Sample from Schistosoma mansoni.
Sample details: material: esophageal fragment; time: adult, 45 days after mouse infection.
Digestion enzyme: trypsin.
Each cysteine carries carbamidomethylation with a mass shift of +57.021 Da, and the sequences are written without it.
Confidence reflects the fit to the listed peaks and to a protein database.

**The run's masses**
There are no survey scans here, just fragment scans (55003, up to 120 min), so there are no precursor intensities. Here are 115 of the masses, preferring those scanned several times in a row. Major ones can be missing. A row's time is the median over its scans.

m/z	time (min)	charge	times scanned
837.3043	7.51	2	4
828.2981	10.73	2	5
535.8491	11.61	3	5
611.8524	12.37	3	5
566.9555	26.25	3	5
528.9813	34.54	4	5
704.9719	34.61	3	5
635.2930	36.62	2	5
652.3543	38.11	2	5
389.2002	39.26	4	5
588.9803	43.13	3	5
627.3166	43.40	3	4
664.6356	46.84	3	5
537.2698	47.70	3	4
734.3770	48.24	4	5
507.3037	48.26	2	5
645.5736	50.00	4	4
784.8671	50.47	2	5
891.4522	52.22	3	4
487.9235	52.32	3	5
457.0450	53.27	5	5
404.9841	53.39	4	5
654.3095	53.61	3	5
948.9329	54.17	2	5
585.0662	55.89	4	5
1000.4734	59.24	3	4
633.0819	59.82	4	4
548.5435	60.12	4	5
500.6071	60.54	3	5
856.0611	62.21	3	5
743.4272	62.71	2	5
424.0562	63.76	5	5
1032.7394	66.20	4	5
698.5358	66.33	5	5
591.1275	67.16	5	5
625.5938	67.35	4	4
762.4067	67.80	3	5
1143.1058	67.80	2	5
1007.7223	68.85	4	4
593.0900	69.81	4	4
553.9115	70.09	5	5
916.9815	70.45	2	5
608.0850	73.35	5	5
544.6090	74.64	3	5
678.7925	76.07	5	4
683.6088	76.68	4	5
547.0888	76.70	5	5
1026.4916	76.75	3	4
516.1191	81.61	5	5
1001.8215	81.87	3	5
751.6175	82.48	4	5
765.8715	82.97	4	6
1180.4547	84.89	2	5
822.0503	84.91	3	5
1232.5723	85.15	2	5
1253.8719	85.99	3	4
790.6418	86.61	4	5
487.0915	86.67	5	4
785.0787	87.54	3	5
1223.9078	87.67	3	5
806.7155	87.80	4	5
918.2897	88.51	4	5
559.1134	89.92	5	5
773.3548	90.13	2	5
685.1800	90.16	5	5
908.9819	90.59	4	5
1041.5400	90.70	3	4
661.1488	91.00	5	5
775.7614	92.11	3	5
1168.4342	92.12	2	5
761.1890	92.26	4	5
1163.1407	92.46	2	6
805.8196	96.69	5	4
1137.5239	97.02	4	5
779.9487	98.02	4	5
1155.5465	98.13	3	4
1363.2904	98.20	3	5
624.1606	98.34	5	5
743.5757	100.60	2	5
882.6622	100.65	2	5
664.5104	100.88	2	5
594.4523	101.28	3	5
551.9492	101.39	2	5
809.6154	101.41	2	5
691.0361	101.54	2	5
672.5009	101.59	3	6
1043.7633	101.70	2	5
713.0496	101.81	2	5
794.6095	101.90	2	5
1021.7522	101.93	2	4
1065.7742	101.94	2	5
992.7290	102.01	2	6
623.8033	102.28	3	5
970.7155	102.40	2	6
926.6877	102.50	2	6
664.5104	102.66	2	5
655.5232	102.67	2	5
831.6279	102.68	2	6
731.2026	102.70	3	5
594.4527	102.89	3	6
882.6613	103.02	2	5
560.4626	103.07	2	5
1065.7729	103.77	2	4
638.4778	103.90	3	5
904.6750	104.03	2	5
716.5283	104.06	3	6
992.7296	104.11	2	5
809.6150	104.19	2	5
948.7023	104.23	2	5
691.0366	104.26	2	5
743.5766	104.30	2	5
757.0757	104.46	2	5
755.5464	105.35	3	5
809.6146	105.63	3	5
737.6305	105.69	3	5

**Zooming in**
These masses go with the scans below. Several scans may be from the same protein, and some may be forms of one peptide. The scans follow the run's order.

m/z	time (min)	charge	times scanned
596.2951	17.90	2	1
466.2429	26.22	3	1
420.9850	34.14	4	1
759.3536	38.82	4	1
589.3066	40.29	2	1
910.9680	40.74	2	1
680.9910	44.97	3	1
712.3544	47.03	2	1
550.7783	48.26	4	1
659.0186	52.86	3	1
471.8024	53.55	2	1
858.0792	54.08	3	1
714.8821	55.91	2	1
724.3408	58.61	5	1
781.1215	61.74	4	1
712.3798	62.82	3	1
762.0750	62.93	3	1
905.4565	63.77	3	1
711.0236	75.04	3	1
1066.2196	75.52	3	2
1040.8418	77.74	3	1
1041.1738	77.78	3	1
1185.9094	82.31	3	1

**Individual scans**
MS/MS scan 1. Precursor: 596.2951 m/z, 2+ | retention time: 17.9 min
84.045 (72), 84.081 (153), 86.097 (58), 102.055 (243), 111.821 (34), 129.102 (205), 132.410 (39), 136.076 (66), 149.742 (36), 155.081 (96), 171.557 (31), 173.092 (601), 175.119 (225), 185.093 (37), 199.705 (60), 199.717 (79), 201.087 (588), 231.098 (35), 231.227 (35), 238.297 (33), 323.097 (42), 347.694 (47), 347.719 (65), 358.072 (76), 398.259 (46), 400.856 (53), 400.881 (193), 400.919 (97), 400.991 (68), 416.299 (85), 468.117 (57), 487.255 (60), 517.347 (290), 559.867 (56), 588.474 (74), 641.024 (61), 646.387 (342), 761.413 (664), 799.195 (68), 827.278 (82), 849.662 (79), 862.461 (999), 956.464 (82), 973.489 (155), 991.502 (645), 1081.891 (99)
Peaks accounted for: 175.119: y1 +R | 416.299: y3 +LK | 517.347: y4 +T | 646.387: y5 +E | 761.413: y6 +D | 862.461: y7 +T | 991.502: y8 +E | 201.087: b2 +AE | 973.489: y8-H2O | 487.255: y8-H2O 2+ | 173.092: a2 | 231.098: internal-ET | 84.045: E-H2O immonium | 84.081: K-NH3 immonium | 86.097: L/I immonium | 102.055: E immonium
Candidate: AEETDETLKR
Chance of being right: 0.99
Alternatives: none
Source protein: ZU5 domain-containing protein (A0A5K4FE98)

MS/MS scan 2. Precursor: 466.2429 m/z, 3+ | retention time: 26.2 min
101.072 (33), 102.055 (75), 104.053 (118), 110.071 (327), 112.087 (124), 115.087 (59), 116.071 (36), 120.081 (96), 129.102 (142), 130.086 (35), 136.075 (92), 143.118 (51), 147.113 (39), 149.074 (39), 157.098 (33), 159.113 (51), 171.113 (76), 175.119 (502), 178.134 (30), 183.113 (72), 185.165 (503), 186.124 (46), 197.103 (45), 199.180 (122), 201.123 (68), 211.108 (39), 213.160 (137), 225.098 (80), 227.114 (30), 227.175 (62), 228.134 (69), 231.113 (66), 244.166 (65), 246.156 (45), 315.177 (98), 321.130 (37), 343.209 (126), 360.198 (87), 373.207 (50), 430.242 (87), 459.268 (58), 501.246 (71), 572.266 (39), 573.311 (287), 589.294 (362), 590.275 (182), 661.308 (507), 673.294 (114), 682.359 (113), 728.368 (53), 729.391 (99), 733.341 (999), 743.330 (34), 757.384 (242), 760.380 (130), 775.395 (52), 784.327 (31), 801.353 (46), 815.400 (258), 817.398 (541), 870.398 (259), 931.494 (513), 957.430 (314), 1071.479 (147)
Peaks accounted for: 175.119: y1 +R | 246.156: y2 +A | 360.198: y3 +N | 459.268: y4 +V | 573.311: y5 +N | 733.341: y6 +C | 870.398: y7 +H | 957.430: y8 +S | 1071.479: y9 +N | 213.160: b2 +VL | 185.165: a2 | 110.071: H immonium | 112.087: R-NH3 immonium
Candidate: VLLNSHCNVNAR
Chance of being right: 0.99
Alternatives: none
Source protein: ZU5 domain-containing protein (A0A5K4FE98)

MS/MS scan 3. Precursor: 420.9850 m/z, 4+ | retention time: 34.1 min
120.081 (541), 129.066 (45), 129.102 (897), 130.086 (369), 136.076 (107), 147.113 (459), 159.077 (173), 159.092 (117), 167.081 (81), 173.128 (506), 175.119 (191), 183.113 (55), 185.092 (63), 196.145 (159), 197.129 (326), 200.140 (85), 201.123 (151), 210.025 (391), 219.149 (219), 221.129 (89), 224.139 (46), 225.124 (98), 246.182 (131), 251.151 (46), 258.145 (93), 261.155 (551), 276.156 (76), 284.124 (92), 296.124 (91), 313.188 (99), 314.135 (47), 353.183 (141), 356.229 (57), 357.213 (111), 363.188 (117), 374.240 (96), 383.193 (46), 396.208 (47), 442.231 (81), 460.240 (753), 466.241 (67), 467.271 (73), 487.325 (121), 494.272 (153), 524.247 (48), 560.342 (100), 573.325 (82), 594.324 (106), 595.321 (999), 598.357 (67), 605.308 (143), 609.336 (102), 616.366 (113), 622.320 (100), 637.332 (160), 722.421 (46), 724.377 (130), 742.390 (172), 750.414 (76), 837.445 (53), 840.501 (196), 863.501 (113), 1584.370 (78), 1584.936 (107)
Peaks accounted for: 147.113: y1 +K | 276.156: y2 +E | 363.188: y3 +S | 460.240: y4 +P | 573.325: y5 +I | 159.077: b2 +SA | 129.102: y1-H2O | 130.086: y1-NH3 | 258.145: y2-H2O | 442.231: y4-H2O
Candidate: SATVLKEEHIIPSEK
Chance of being right: 0.90
Alternatives: none
Source protein: ZU5 domain-containing protein (A0A5K4FE98)

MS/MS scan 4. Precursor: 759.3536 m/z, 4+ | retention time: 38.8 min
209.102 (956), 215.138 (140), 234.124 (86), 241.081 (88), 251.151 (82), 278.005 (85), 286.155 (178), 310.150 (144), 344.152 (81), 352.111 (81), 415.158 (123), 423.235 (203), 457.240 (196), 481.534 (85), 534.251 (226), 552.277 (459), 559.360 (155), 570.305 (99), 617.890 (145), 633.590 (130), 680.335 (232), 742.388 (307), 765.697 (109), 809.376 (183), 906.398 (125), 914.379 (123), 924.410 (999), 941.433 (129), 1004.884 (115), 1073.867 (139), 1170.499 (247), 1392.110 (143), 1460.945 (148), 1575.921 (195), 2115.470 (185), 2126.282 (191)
Peaks accounted for: 534.251: y4 | 209.102: b2 +HA | 310.150: b3 +T | 423.235: b4 +L | 552.277: b5 +E | 680.335: b6 +Q | 809.376: b7 +E | 924.410: b8 +D | 286.155: y2-H2O | 906.398: b8-H2O | 1170.499: b10-H2O | 215.138: internal-TL
Candidate: HATLEQEDYTIDEAKLEENRDETER
Chance of being right: 0.90
Alternatives: none
Source protein: ZU5 domain-containing protein (A0A5K4FE98)

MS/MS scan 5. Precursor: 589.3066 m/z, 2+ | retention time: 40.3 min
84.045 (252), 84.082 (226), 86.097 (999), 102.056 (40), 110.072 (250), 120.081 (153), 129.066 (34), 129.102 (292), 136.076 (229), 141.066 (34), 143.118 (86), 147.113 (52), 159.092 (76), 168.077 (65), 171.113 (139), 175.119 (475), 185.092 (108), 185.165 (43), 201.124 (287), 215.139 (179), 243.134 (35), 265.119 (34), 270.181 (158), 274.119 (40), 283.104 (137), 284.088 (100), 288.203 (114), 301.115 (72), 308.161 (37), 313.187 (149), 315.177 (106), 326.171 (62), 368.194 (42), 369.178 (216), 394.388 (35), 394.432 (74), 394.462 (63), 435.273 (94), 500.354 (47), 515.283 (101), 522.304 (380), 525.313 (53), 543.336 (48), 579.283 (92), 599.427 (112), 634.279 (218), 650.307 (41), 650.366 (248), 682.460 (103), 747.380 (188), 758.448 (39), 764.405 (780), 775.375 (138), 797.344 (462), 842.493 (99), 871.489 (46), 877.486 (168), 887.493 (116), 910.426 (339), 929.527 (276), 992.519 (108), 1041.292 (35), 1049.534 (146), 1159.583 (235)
Peaks accounted for: 175.119: y1 +R | 288.203: y2 +L | 435.273: y3 +F | 522.304: y4 +S | 650.366: y5 +Q | 764.405: y6 +N | 877.486: y7 +I | 992.519: y8 +D | 1049.534: y9 +G | 301.115: b3 +QGD | 747.380: y6-NH3 | 168.077: b2-H2O | 283.104: b3-H2O | 284.088: b3-NH3 | 84.045: Q-NH3 immonium | 86.097: L/I immonium | 120.081: F immonium
Candidate: QGDINQSFLR
Chance of being right: 0.90
Alternatives: none
Source protein: ZU5 domain-containing protein (A0A5K4FE98)

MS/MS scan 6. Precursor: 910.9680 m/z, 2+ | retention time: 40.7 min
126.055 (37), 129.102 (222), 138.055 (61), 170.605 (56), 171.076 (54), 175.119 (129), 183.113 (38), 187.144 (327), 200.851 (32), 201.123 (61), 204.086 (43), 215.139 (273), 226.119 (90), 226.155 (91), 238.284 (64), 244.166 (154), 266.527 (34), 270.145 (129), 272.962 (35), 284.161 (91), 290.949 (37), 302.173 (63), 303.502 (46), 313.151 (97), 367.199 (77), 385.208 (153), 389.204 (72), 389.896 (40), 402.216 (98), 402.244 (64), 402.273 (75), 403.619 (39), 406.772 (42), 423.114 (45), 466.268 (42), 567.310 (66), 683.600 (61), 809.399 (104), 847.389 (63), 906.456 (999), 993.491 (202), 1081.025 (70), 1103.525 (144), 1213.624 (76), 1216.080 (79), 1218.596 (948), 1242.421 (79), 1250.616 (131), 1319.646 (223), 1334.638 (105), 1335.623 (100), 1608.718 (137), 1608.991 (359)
Peaks accounted for: 809.399: y7 | 906.456: y8 +P | 993.491: y9 +S | 1218.596: y11 +PQ | 1319.646: y12 +T | 215.139: b2 +TI | 302.173: b3 +S | 129.102: y1-H2O | 1103.525: y10-H2O | 284.161: b3-H2O | 385.208: b4-H2O | 187.144: a2 | 183.113: internal-IS-H2O | 201.123: internal-IS | 226.119: internal-PQ | 313.151: internal-PQS | 389.204: internal-STVT
Candidate: TISTVTPQSPPVYSTDK
Chance of being right: 0.90
Alternatives: none
Source protein: ZU5 domain-containing protein (A0A5K4FE98)

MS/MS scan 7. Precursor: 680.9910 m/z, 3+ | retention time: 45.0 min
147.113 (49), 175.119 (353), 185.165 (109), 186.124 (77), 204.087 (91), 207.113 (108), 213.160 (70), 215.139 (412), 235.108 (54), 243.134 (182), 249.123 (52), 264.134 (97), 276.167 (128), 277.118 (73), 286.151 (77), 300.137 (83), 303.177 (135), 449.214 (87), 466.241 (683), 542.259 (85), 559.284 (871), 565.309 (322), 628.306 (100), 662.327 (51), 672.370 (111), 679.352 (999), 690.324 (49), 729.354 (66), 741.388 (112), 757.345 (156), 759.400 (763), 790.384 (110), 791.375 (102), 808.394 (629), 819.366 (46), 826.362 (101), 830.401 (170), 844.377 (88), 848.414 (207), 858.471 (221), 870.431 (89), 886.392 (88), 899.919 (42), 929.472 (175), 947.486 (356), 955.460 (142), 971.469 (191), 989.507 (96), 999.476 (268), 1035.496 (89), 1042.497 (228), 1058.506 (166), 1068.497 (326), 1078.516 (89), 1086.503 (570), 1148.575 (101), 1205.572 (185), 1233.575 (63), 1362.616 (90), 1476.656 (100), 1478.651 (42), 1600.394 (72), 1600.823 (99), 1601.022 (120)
Peaks accounted for: 175.119: y1 +R | 303.177: y2 +Q | 466.241: y3 +Y | 565.309: y4 +V | 679.352: y5 +N | 808.394: y6 +E | 955.460: y7 +F | 1042.497: y8 +S | 899.919: y14 2+ | 243.134: b2 +LE | 741.388: b6 | 870.431: b7 +E | 999.476: b8 +E | 1086.503: b9 +S | 1233.575: b10 +F | 1362.616: b11 +E | 1476.656: b12 +N | 286.151: y2-NH3 | 449.214: y3-NH3 | 662.327: y5-NH3 | 790.384: y6-H2O | 791.375: y6-NH3 | 1068.497: b9-H2O | 215.139: a2 | 1058.506: a9 | 1205.572: a10 | 207.113: internal-SF-CO | 235.108: internal-SF | 249.123: internal-FE-CO | 277.118: internal-FE
Candidate: LENLRDEESFENVYQR
Chance of being right: 0.99
Alternatives: none
Source protein: ZU5 domain-containing protein (A0A5K4FE98)

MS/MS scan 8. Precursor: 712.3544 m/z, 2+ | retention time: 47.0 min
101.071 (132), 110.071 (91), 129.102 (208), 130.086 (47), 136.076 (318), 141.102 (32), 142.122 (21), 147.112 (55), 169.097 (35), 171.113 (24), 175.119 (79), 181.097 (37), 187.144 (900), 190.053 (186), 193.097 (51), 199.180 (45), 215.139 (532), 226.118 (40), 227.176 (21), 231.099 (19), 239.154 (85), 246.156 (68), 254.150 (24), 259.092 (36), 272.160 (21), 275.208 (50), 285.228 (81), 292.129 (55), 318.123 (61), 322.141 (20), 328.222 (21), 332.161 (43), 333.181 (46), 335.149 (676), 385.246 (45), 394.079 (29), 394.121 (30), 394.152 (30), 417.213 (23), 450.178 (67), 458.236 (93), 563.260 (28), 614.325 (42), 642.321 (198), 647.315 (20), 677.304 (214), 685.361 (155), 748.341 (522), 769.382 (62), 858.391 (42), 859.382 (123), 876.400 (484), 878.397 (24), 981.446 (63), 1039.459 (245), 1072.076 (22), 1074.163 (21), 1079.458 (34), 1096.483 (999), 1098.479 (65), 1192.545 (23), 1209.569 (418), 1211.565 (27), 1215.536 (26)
Peaks accounted for: 175.119: y1 +R | 335.149: y2 +C | 450.178: y3 +D | 563.260: y4 +L | 677.304: y5 +N | 748.341: y6 +A | 876.400: y7 +Q | 1039.459: y8 +Y | 1096.483: y9 +G | 1209.569: y10 +L | 215.139: b2 +TL | 328.222: b3 +L | 385.246: b4 +G | 318.123: y2-NH3 | 858.391: y7-H2O | 1079.458: y9-NH3 | 1192.545: y10-NH3 | 187.144: a2 | 171.113: internal-LG | 199.180: internal-LL-CO | 227.176: internal-LL | 292.129: internal-YQ | 101.071: Q immonium | 136.076: Y immonium
Candidate: TLLGYQANLDCR
Chance of being right: 0.99
Alternatives: none
Source protein: ZU5 domain-containing protein (A0A5K4FE98)

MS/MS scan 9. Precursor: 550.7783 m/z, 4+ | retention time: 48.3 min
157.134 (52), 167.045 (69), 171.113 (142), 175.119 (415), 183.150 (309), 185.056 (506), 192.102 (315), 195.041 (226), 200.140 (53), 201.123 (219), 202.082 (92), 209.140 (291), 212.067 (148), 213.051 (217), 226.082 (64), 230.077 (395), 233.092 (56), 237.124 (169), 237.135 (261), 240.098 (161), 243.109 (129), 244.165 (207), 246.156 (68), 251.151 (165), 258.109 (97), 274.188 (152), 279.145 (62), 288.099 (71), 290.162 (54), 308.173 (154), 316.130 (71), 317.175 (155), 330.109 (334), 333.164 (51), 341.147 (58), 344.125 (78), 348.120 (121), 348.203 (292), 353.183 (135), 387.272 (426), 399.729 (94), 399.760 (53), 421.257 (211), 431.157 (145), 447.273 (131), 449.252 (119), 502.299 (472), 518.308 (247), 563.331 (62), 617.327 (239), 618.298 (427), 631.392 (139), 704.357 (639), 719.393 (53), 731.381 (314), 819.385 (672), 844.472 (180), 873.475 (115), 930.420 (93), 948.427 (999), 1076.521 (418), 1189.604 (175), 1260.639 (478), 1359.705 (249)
Peaks accounted for: 175.119: y1 +R | 274.188: y2 +V | 387.272: y3 +I | 502.299: y4 +D | 617.327: y5 +D | 704.357: y6 +S | 819.385: y7 +D | 948.427: y8 +E | 1076.521: y9 +K | 1189.604: y10 +I | 1260.639: y11 +A | 1359.705: y12 +V | 230.077: b2 +DN | 930.420: y8-H2O | 212.067: b2-H2O | 213.051: b2-NH3 | 202.082: a2 | 171.113: internal-VA | 209.140: internal-HV-CO | 237.135: internal-HV | 251.151: internal-LH | 308.173: internal-HVA | 348.203: internal-PLH | 421.257: internal-LHVA | 447.273: internal-PLHV | 449.252: internal-TPLH | 518.308: internal-PLHVA | 631.392: internal-PLHVAI
Candidate: DNYTPLHVAIKEDSDDIVR
Chance of being right: 0.99
Alternatives: none
Source protein: ZU5 domain-containing protein (A0A5K4FE98)

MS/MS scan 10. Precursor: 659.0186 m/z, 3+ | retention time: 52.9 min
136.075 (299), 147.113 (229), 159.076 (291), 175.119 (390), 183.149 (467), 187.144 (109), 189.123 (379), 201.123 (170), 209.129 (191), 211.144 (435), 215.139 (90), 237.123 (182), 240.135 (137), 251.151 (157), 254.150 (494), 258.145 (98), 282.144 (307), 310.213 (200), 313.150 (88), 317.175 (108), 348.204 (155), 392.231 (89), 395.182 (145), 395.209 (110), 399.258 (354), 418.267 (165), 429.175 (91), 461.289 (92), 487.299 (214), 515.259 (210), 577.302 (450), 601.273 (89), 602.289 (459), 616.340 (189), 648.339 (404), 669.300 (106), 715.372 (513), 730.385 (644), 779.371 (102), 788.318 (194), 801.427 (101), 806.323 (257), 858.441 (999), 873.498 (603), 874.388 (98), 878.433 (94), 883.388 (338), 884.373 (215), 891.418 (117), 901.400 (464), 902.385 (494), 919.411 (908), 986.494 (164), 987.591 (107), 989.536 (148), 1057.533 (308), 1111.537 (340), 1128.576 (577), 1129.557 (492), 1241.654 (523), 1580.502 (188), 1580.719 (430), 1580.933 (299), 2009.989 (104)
Peaks accounted for: 175.119: y1 +R | 487.299: y4 +NVV | 616.340: y5 +E | 730.385: y6 +N | 801.427: y7 +A | 858.441: y8 +G | 986.494: y9 +Q | 1057.533: y10 +A | 1128.576: y11 +A | 1241.654: y12 +L | 989.536: b10 | 1111.537: y11-NH3 | 258.145: a3 | 348.204: internal-PLH | 429.175: internal-ANEN | 461.289: internal-PLHL
Candidate: N[Deamidated]GLTPLHLAAQGANENVVR
Chance of being right: 0.85
Alternatives: none
Source protein: ZU5 domain-containing protein (A0A5K4FE98)

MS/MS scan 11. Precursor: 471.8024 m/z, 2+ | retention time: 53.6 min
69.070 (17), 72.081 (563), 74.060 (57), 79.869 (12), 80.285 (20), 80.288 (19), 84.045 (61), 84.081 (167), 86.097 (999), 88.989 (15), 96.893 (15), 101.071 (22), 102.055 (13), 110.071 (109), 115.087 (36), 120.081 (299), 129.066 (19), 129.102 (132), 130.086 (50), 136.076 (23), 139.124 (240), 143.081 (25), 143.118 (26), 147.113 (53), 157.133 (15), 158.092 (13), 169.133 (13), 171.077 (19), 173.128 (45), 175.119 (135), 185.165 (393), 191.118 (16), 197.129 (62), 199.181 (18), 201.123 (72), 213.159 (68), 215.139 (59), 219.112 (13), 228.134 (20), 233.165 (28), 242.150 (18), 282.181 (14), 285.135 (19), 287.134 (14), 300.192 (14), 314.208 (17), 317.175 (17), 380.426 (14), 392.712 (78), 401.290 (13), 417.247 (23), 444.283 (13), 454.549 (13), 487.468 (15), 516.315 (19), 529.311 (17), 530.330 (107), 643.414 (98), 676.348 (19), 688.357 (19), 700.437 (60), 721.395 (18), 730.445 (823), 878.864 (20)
Peaks accounted for: 175.119: y1 +R | 417.247: y3 +LE | 530.330: y4 +L | 643.414: y5 +L | 730.445: y6 +S | 213.159: b2 +VI | 300.192: b3 +S | 158.092: y1-NH3 | 287.134: y2-NH3 | 282.181: b3-H2O | 185.165: a2 | 173.128: internal-IS-CO | 201.123: internal-IS | 314.208: internal-ISL | 72.081: V immonium | 84.045: E-H2O immonium | 86.097: L/I immonium | 102.055: E immonium
Candidate: VISLLLER
Chance of being right: 0.99
Alternatives: none
Source protein: ZU5 domain-containing protein (A0A5K4FE98)

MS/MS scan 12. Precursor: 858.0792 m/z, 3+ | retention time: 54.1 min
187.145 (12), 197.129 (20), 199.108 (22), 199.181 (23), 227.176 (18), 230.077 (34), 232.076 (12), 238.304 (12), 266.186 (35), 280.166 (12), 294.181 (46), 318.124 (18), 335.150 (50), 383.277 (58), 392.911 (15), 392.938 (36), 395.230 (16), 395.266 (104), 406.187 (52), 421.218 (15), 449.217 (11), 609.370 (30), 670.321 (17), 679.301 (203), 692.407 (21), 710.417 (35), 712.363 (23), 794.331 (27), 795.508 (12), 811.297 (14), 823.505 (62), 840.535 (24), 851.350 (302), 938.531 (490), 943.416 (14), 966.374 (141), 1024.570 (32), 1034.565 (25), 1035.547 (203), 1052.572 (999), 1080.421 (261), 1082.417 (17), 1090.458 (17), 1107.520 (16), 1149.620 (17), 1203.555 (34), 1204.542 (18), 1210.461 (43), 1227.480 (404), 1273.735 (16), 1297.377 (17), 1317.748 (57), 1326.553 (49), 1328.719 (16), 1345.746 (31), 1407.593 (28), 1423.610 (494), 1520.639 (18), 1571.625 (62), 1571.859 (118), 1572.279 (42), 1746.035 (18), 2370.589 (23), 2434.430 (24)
Peaks accounted for: 335.150: y2 +CR | 406.187: y3 +A | 679.301: y5 +CL | 794.331: y6 +D | 851.350: y7 +G | 966.374: y8 +D | 1080.421: y9 +N | 1227.480: y10 +F | 1326.553: y11 +V | 1423.610: y12 +P | 227.176: b2 +LL | 383.277: b3 +R | 609.370: b5 +PE | 710.417: b6 +T | 823.505: b7 +I | 938.531: b8 +D | 1052.572: b9 +N | 1149.620: b10 +P | 1345.746: b12 +PV | 318.124: y2-NH3 | 1210.461: y10-NH3 | 692.407: b6-H2O | 1034.565: b9-H2O | 1035.547: b9-NH3 | 1328.719: b12-NH3 | 199.181: a2 | 795.508: a7 | 1317.748: a12 | 197.129: internal-PV | 230.077: internal-DN | 232.076: internal-AC | 294.181: internal-PPV | 670.321: internal-PPVFND
Candidate: LLRPETIDNPPVFNDGDCLACR
Chance of being right: 0.99
Alternatives: none
Source protein: ZU5 domain-containing protein (A0A5K4FE98)

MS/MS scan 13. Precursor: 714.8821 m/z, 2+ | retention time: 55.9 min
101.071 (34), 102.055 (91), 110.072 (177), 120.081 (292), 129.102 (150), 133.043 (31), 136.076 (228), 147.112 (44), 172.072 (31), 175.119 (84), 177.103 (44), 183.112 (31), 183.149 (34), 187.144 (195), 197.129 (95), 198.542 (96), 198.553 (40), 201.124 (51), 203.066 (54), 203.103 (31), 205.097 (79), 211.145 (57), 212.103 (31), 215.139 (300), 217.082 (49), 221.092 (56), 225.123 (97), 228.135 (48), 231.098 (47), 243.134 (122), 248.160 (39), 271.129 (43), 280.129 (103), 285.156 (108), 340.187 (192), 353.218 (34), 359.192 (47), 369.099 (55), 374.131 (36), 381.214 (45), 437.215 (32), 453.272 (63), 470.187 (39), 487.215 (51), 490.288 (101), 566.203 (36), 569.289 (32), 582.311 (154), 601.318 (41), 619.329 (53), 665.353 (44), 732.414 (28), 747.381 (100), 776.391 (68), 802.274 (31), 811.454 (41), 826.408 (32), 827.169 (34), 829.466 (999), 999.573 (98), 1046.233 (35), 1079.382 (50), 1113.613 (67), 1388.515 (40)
Peaks accounted for: 147.112: y1 +K | 248.160: y2 +T | 490.288: y4 +LE | 619.329: y5 +E | 732.414: y6 +I | 829.466: y7 +P | 999.573: y9 +GL | 1113.613: y10 +N | 203.066: b2 +SD | 487.215: b5 +ING | 129.102: y1-H2O | 359.192: y3-H2O | 601.318: y5-H2O | 811.454: y7-H2O | 470.187: b5-NH3 | 285.156: internal-ING | 340.187: internal-PIE | 453.272: internal-LPIE | 582.311: internal-PIELE | 102.055: E immonium
Candidate: SDINGLPIELETK
Chance of being right: 0.99
Alternatives: none
Source protein: ZU5 domain-containing protein (A0A5K4FE98)

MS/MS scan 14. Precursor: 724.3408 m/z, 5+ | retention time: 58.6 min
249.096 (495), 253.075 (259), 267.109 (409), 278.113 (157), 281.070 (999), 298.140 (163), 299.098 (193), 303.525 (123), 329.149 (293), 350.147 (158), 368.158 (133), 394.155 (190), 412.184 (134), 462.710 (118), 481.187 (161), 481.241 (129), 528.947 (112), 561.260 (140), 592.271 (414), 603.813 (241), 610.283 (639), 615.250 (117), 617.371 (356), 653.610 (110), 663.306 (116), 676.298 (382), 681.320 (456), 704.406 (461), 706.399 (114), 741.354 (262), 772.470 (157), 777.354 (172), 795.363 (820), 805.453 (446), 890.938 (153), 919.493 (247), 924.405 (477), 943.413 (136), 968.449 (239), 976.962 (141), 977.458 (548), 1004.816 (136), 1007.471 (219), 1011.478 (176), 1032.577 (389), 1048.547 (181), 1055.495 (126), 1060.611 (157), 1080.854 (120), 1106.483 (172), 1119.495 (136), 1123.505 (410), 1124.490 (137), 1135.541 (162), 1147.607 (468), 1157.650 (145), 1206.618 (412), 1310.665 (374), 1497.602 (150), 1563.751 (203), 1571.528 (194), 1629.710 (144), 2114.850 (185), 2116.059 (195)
Peaks accounted for: 617.371: y5 | 704.406: y6 +S | 805.453: y7 +T | 919.493: y8 +N | 1032.577: y9 +L | 1147.607: y10 +D | 1310.665: y11 +Y | 890.938: y15 2+ | 976.962: y17 2+ +GD | 267.109: b2 +EH | 368.158: b3 +T | 481.241: b4 +L | 610.283: b5 +E | 681.320: b6 +A | 795.363: b7 +N | 924.405: b8 +E | 462.710: b8 2+ | 1123.505: b10 +QA | 968.449: y17-NH3 2+ | 249.096: b2-H2O | 350.147: b3-H2O | 592.271: b5-H2O | 663.306: b6-H2O | 777.354: b7-H2O | 1106.483: b10-NH3
Candidate: EHTLEANEQAINDSLGDAFDHYDLNTSSLNKR
Chance of being right: 0.99
Alternatives: none
Source protein: ZU5 domain-containing protein (A0A5K4FE98)

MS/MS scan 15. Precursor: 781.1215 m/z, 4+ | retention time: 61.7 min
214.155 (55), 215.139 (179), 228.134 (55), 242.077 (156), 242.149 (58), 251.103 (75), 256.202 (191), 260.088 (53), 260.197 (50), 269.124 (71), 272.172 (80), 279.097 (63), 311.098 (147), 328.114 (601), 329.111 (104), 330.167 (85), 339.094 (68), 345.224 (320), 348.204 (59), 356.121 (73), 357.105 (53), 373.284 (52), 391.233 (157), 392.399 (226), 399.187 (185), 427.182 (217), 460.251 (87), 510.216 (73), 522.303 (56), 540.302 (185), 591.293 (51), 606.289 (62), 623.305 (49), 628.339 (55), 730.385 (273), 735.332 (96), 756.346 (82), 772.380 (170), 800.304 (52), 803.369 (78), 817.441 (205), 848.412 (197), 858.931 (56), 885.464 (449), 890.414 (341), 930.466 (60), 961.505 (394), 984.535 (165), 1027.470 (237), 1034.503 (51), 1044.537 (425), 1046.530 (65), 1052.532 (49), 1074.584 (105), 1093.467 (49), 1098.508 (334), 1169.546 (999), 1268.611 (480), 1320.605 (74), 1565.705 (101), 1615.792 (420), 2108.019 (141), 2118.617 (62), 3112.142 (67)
Peaks accounted for: 345.224: y3 +VAR | 460.251: y4 +D | 730.385: y7 +GNV | 890.414: y8 +C | 1027.470: y9 +H | 1098.508: y10 +A | 1169.546: y11 +A | 1268.611: y12 +V | 858.931: y16 2+ | 2108.019: y19 +DYL | 260.088: b3 +N[Deamidated]GS | 800.304: b8 | 242.077: b3-H2O | 356.121: b4-H2O | 357.105: b4-NH3 | 242.149: internal-VAA | 328.114: internal-PDD | 330.167: internal-TID | 348.204: internal-PLH | 427.182: internal-PDDV
Candidate: N[Deamidated]GSNPDDVTIDYLTPLHVAAHCGNVDVAR
Chance of being right: 0.90
Alternatives: none
Source protein: ZU5 domain-containing protein (A0A5K4FE98)

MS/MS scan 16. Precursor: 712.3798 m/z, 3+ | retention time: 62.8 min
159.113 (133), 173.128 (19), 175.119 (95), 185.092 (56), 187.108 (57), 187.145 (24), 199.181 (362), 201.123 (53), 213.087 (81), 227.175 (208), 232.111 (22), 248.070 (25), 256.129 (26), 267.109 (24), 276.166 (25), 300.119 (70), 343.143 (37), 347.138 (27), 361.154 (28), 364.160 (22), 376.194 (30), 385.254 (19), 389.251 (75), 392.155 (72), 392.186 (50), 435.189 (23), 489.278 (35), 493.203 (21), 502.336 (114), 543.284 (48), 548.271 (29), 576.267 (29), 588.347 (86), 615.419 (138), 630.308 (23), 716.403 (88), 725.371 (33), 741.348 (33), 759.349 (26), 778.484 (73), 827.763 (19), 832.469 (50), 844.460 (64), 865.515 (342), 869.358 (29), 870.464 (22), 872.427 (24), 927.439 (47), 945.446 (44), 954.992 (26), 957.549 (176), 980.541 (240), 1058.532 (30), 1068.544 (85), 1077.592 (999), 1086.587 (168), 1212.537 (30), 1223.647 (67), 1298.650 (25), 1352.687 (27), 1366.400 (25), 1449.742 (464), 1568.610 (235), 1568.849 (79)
Peaks accounted for: 175.119: y1 +R | 376.194: y3 +NS | 489.278: y4 +I | 588.347: y5 +V | 716.403: y6 +Q | 844.460: y7 +Q | 957.549: y8 +L | 1086.587: y9 +E | 1223.647: y10 +H | 1352.687: y11 +E | 1449.742: y12 +P | 725.371: y12 2+ | 954.992: y16 2+ | 227.175: b2 +LL | 199.181: a2 | 343.143: internal-LSC-H2O | 347.138: internal-SCV | 361.154: internal-LSC | 364.160: internal-PEH | 493.203: internal-PEHE
Candidate: LLLSCVPEHELQQVINSR
Chance of being right: 0.99
Alternatives: none
Source protein: ZU5 domain-containing protein (A0A5K4FE98)
Likely also present: SVEKDGLESLPDSYLILTR, charge 3, m/z 712.38; its peaks: 187.108: b2 | 276.166: y2 | 389.251: y3 | 502.336: y4 | 615.419: y5 | 778.484: y6 | 865.515: y7 | 945.446: b9 | 980.541: y8 | 1058.532: b10 | 1077.592: y9

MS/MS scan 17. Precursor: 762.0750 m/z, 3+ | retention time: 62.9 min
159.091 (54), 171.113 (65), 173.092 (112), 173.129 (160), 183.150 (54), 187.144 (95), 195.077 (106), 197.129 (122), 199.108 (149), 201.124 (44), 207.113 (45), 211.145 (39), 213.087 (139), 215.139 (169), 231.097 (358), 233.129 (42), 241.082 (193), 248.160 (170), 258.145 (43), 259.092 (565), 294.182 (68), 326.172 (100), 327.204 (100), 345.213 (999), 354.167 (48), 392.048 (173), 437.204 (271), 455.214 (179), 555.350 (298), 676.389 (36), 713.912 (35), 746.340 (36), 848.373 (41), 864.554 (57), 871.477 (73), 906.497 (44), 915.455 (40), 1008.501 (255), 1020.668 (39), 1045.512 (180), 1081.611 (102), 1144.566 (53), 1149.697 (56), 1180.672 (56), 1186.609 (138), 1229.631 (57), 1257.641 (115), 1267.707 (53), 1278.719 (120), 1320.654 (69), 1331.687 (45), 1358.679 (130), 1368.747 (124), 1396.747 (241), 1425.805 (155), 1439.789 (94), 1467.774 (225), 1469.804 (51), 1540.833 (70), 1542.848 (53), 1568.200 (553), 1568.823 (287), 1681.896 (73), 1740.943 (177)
Peaks accounted for: 248.160: y2 +TK | 345.213: y3 +P | 555.350: y5 +PL | 864.554: y8 +PVL | 1149.697: y10 +ER | 1425.805: y12 +FE | 1740.943: y15 +TDV | 906.497: y16 2+ +A | 259.092: b2 +EE | 327.204: y3-H2O | 241.082: b2-H2O | 354.167: b3-H2O | 455.214: b4-H2O | 231.097: a2 | 171.113: internal-PT-CO | 173.092: internal-TA | 183.150: internal-LP-CO | 187.144: internal-IT-CO | 197.129: internal-PV | 199.108: internal-PT | 211.145: internal-LP | 215.139: internal-IT
Candidate: EEITATDVFEERPVLPLPTK
Chance of being right: 0.99
Alternatives: none
Source protein: ZU5 domain-containing protein (A0A5K4FE98)

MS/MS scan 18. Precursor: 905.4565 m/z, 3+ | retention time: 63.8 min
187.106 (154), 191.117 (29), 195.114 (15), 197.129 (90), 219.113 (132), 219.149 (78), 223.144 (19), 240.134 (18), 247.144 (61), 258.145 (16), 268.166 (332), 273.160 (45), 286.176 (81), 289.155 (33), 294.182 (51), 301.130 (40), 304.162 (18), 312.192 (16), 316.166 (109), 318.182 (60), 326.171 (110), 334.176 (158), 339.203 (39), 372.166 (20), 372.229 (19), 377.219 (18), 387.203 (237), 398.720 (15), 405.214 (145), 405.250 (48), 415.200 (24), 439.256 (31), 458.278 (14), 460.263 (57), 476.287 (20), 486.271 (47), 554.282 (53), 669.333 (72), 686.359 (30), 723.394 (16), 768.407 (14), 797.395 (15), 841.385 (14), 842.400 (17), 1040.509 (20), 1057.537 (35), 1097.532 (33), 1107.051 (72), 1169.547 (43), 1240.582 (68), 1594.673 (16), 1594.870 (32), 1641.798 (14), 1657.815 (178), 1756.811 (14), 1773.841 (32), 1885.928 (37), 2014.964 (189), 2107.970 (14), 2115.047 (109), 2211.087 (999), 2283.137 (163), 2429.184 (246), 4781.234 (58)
Peaks accounted for: 304.162: y2 +ER | 460.263: y3 +R | 686.359: y5 +PE | 1885.928: y17 | 2014.964: y18 +E | 2211.087: y20 +PV | 2429.184: y22 +FA | 187.106: b2 +VS | 286.176: b3 +V | 1657.815: b16 | 669.333: y5-NH3 | 797.395: y6-NH3 | 1040.509: y9-NH3 | 1169.547: y10-NH3 | 1240.582: y11-NH3 | 1097.532: y20-NH3 2+ | 268.166: b3-H2O | 486.271: b5-H2O | 191.117: internal-FA-CO | 197.129: internal-PV | 219.113: internal-FA | 219.149: internal-VF-CO | 247.144: internal-VF | 316.166: internal-FAP | 318.182: internal-VFA | 326.171: internal-PVE | 334.176: internal-SVF | 405.214: internal-SVFA | 439.256: internal-PVEL | 554.282: internal-PVELD
Candidate: VSVFAPVELDSEALAETAAQPERER
Chance of being right: 0.90
Alternatives: none
Source protein: a variant or close relative of ZU5 domain-containing protein (A0A5K4FE98)

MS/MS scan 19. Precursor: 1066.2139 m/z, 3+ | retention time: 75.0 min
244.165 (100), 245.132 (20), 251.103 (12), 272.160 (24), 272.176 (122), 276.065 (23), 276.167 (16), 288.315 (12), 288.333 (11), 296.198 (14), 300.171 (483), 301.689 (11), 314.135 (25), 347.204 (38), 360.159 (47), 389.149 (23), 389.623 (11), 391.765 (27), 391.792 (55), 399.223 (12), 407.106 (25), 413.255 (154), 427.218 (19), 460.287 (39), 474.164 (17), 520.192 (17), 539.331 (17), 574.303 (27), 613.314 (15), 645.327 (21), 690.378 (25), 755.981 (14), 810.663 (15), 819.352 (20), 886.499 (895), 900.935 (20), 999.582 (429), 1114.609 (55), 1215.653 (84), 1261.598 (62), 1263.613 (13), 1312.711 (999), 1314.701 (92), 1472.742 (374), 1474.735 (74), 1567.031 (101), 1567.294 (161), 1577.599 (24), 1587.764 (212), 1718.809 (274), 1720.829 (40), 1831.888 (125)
Peaks accounted for: 276.167: y2 +TR | 347.204: y3 +A | 460.287: y4 +L | 690.378: y6 +TE | 886.499: y8 +PV | 999.582: y9 +I | 1114.609: y10 +D | 1215.653: y11 +T | 1312.711: y12 +P | 1472.742: y13 +C | 1587.764: y14 +D | 1718.809: y15 +M | 1831.888: y16 +L | 245.132: internal-LM | 276.065: internal-DC | 314.135: internal-PTD | 360.159: internal-LMD | 407.106: internal-MDC | 427.218: internal-PTDI | 474.164: internal-DCPT | 520.192: internal-LMDC
Candidate: VSFTTTVSARLW[Oxidation]LMDCPTDIPVTELATR
Chance of being right: 0.85
Alternatives: none
Source protein: ZU5 domain-containing protein (A0A5K4FE98)

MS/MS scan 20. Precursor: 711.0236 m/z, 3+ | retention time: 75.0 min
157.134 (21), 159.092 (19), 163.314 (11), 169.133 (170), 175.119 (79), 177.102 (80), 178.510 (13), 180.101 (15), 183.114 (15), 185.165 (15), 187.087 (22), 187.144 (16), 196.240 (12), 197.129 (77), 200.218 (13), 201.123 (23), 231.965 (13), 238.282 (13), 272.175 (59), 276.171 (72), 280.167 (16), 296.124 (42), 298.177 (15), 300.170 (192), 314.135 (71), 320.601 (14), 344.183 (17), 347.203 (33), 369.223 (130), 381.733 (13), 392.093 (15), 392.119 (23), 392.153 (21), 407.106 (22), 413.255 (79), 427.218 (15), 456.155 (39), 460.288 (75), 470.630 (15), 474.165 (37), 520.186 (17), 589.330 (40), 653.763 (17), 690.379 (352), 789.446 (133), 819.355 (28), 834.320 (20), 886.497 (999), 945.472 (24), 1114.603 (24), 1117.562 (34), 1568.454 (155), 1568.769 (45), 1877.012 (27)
Compared with scan 19, the neutral mass is about 1065.57 Da lighter. The peaks in common include scan 19's y3, y4, y6, y8 and y10.
Peaks accounted for: 175.119: y1 +R | 347.203: y3 +AT | 460.288: y4 +L | 589.330: y5 +E | 690.379: y6 +T | 789.446: y7 +V | 886.497: y8 +P | 1114.603: y10 +DI | 300.170: b2 +LW | 413.255: b3 +L | 819.355: b6 +MDC | 272.175: a2 | 169.133: internal-PV-CO | 183.114: internal-VT-H2O | 197.129: internal-PV | 201.123: internal-VT | 280.167: internal-PVT-H2O | 296.124: internal-PTD-H2O | 298.177: internal-PVT | 314.135: internal-PTD | 344.183: internal-TEL | 407.106: internal-MDC | 427.218: internal-PTDI | 474.165: internal-DCPT | 520.186: internal-LMDC | 159.092: W immonium
Candidate: LWLMDCPTDIPVTELATR
Chance of being right: 0.99
Alternatives: none
Source protein: ZU5 domain-containing protein (A0A5K4FE98)

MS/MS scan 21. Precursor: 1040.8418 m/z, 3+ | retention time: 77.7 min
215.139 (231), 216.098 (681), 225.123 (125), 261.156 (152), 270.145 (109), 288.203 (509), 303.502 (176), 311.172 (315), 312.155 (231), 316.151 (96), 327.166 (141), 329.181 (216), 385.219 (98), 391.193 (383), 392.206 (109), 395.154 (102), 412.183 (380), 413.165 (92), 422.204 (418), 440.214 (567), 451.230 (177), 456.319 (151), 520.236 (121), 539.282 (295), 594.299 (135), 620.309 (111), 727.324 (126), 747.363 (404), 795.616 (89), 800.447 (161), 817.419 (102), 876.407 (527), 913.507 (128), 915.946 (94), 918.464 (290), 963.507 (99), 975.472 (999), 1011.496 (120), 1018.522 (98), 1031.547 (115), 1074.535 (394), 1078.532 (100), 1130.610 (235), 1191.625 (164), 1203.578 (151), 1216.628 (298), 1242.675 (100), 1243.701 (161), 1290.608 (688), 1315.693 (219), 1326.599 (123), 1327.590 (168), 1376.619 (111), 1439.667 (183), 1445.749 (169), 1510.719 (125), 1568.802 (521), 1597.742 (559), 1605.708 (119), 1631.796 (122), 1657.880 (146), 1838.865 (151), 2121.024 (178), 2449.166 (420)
Peaks accounted for: 391.193: y3 +SER | 520.236: y4 +E | 747.363: y6 +QV | 876.407: y7 +E | 975.472: y8 +V | 1074.535: y9 +V | 1203.578: y10 +E | 1290.608: y11 +S | 1605.708: y14 +DAE | 385.219: b3 +RVE | 817.419: b7 | 918.464: b8 +T | 1031.547: b9 +L | 1216.628: b11 +GQ | 1315.693: b12 +V | 915.946: b17 2+ | 451.230: b8-NH3 2+ | 316.151: internal-SEV
Candidate: RVEVFGETLGQVEADAESEVVEQVESER
Chance of being right: 0.99
Alternatives: none
Source protein: ZU5 domain-containing protein (A0A5K4FE98)

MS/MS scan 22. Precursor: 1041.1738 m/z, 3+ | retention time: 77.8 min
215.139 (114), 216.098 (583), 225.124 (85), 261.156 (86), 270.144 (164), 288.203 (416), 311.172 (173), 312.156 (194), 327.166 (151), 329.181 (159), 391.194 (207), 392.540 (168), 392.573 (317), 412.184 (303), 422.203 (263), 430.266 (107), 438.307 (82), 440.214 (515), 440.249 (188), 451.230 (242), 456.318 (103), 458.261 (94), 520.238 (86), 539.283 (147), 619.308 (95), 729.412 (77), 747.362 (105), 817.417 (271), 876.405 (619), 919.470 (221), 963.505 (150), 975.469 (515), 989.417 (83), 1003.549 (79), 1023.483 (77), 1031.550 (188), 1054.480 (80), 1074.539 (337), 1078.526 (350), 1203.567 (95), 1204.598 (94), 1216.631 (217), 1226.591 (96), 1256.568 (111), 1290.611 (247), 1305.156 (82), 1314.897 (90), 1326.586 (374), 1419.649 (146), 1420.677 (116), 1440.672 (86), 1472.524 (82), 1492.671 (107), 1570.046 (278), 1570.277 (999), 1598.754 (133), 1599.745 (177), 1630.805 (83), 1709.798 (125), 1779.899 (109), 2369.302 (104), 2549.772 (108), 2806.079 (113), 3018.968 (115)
Peaks accounted for: 391.194: y3 +SER | 520.238: y4 +E | 619.308: y5 +V | 747.362: y6 +Q | 876.405: y7 +E | 975.469: y8 +V | 1074.539: y9 +V | 1203.567: y10 +E | 1290.611: y11 +S | 1419.649: y12 +E | 817.417: b7 | 1031.550: b9 +TL | 1216.631: b11 +GQ | 1630.805: b15 | 451.230: b8-NH3 2+ | 1003.549: a9
Candidate: RVEVFGETLGQVEADAESEVVEQVESER isolated at M+1
Chance of being right: 0.99
Alternatives: none
Source protein: ZU5 domain-containing protein (A0A5K4FE98)

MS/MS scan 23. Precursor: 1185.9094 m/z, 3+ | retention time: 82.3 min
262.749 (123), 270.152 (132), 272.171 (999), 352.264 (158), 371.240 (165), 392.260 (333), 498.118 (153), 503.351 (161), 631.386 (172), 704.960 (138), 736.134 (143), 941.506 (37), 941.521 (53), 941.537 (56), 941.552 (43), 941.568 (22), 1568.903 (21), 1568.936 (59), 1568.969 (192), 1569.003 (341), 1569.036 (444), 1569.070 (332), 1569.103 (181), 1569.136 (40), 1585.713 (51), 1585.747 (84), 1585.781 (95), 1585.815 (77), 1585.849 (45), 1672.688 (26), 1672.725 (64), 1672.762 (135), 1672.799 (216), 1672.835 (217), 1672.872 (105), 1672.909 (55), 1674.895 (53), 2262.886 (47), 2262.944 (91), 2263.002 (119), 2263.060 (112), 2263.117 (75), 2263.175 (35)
Peaks accounted for: 272.171: y2 +PR | 371.240: y3 +V | 631.386: y5 +FL | 1585.781: y13
Candidate: QSSIVSSVITMEEESYISPQEEVNEEFLVPR
Chance of being right: 0.60
Alternatives: none
Source protein: ZU5 domain-containing protein (A0A5K4FE98), if the peptide is right

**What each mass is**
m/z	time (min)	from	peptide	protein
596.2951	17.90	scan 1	AEETDETLKR	ZU5 domain-containing protein (A0A5K4FE98)
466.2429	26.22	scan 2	VLLNSHCNVNAR	ZU5 domain-containing protein (A0A5K4FE98)
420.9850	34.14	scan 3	SATVLKEEHIIPSEK	ZU5 domain-containing protein (A0A5K4FE98)
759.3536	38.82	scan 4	HATLEQEDYTIDEAKLEENRDETER	ZU5 domain-containing protein (A0A5K4FE98)
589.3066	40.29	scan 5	QGDINQSFLR	ZU5 domain-containing protein (A0A5K4FE98)
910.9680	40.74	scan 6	TISTVTPQSPPVYSTDK	ZU5 domain-containing protein (A0A5K4FE98)
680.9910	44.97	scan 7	LENLRDEESFENVYQR	ZU5 domain-containing protein (A0A5K4FE98)
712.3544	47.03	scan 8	TLLGYQANLDCR	ZU5 domain-containing protein (A0A5K4FE98)
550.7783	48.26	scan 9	DNYTPLHVAIKEDSDDIVR	ZU5 domain-containing protein (A0A5K4FE98)
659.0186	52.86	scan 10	N[Deamidated]GLTPLHLAAQGANENVVR	ZU5 domain-containing protein (A0A5K4FE98)
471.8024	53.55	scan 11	VISLLLER	ZU5 domain-containing protein (A0A5K4FE98)
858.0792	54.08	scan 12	LLRPETIDNPPVFNDGDCLACR	ZU5 domain-containing protein (A0A5K4FE98)
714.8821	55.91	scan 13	SDINGLPIELETK	ZU5 domain-containing protein (A0A5K4FE98)
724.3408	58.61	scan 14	EHTLEANEQAINDSLGDAFDHYDLNTSSLNKR	ZU5 domain-containing protein (A0A5K4FE98)
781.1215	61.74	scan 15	N[Deamidated]GSNPDDVTIDYLTPLHVAAHCGNVDVAR	ZU5 domain-containing protein (A0A5K4FE98)
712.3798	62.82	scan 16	LLLSCVPEHELQQVINSR	ZU5 domain-containing protein (A0A5K4FE98)
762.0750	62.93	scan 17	EEITATDVFEERPVLPLPTK	ZU5 domain-containing protein (A0A5K4FE98)
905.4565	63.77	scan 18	VSVFAPVELDSEALAETAAQPERER	a variant or close relative of ZU5 domain-containing protein (A0A5K4FE98)
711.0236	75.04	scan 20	LWLMDCPTDIPVTELATR	ZU5 domain-containing protein (A0A5K4FE98)
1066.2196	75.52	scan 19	VSFTTTVSARLW[Oxidation]LMDCPTDIPVTELATR	ZU5 domain-containing protein (A0A5K4FE98)
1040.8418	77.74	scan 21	RVEVFGETLGQVEADAESEVVEQVESER	ZU5 domain-containing protein (A0A5K4FE98)
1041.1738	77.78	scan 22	RVEVFGETLGQVEADAESEVVEQVESER isolated at M+1	ZU5 domain-containing protein (A0A5K4FE98)
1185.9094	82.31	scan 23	QSSIVSSVITMEEESYISPQEEVNEEFLVPR (uncertain)	ZU5 domain-containing protein (A0A5K4FE98), if the peptide is right

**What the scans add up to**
- Scans 1, 2, 3, 4, 5, 6, 7, 8, 9, 10, 11, 12, 13, 14, 15, 16, 17, 18, 19, 20, 21 and 22: 21 peptides of ZU5 domain-containing protein (A0A5K4FE98) or of its close relatives. Scan 23 may belong here too.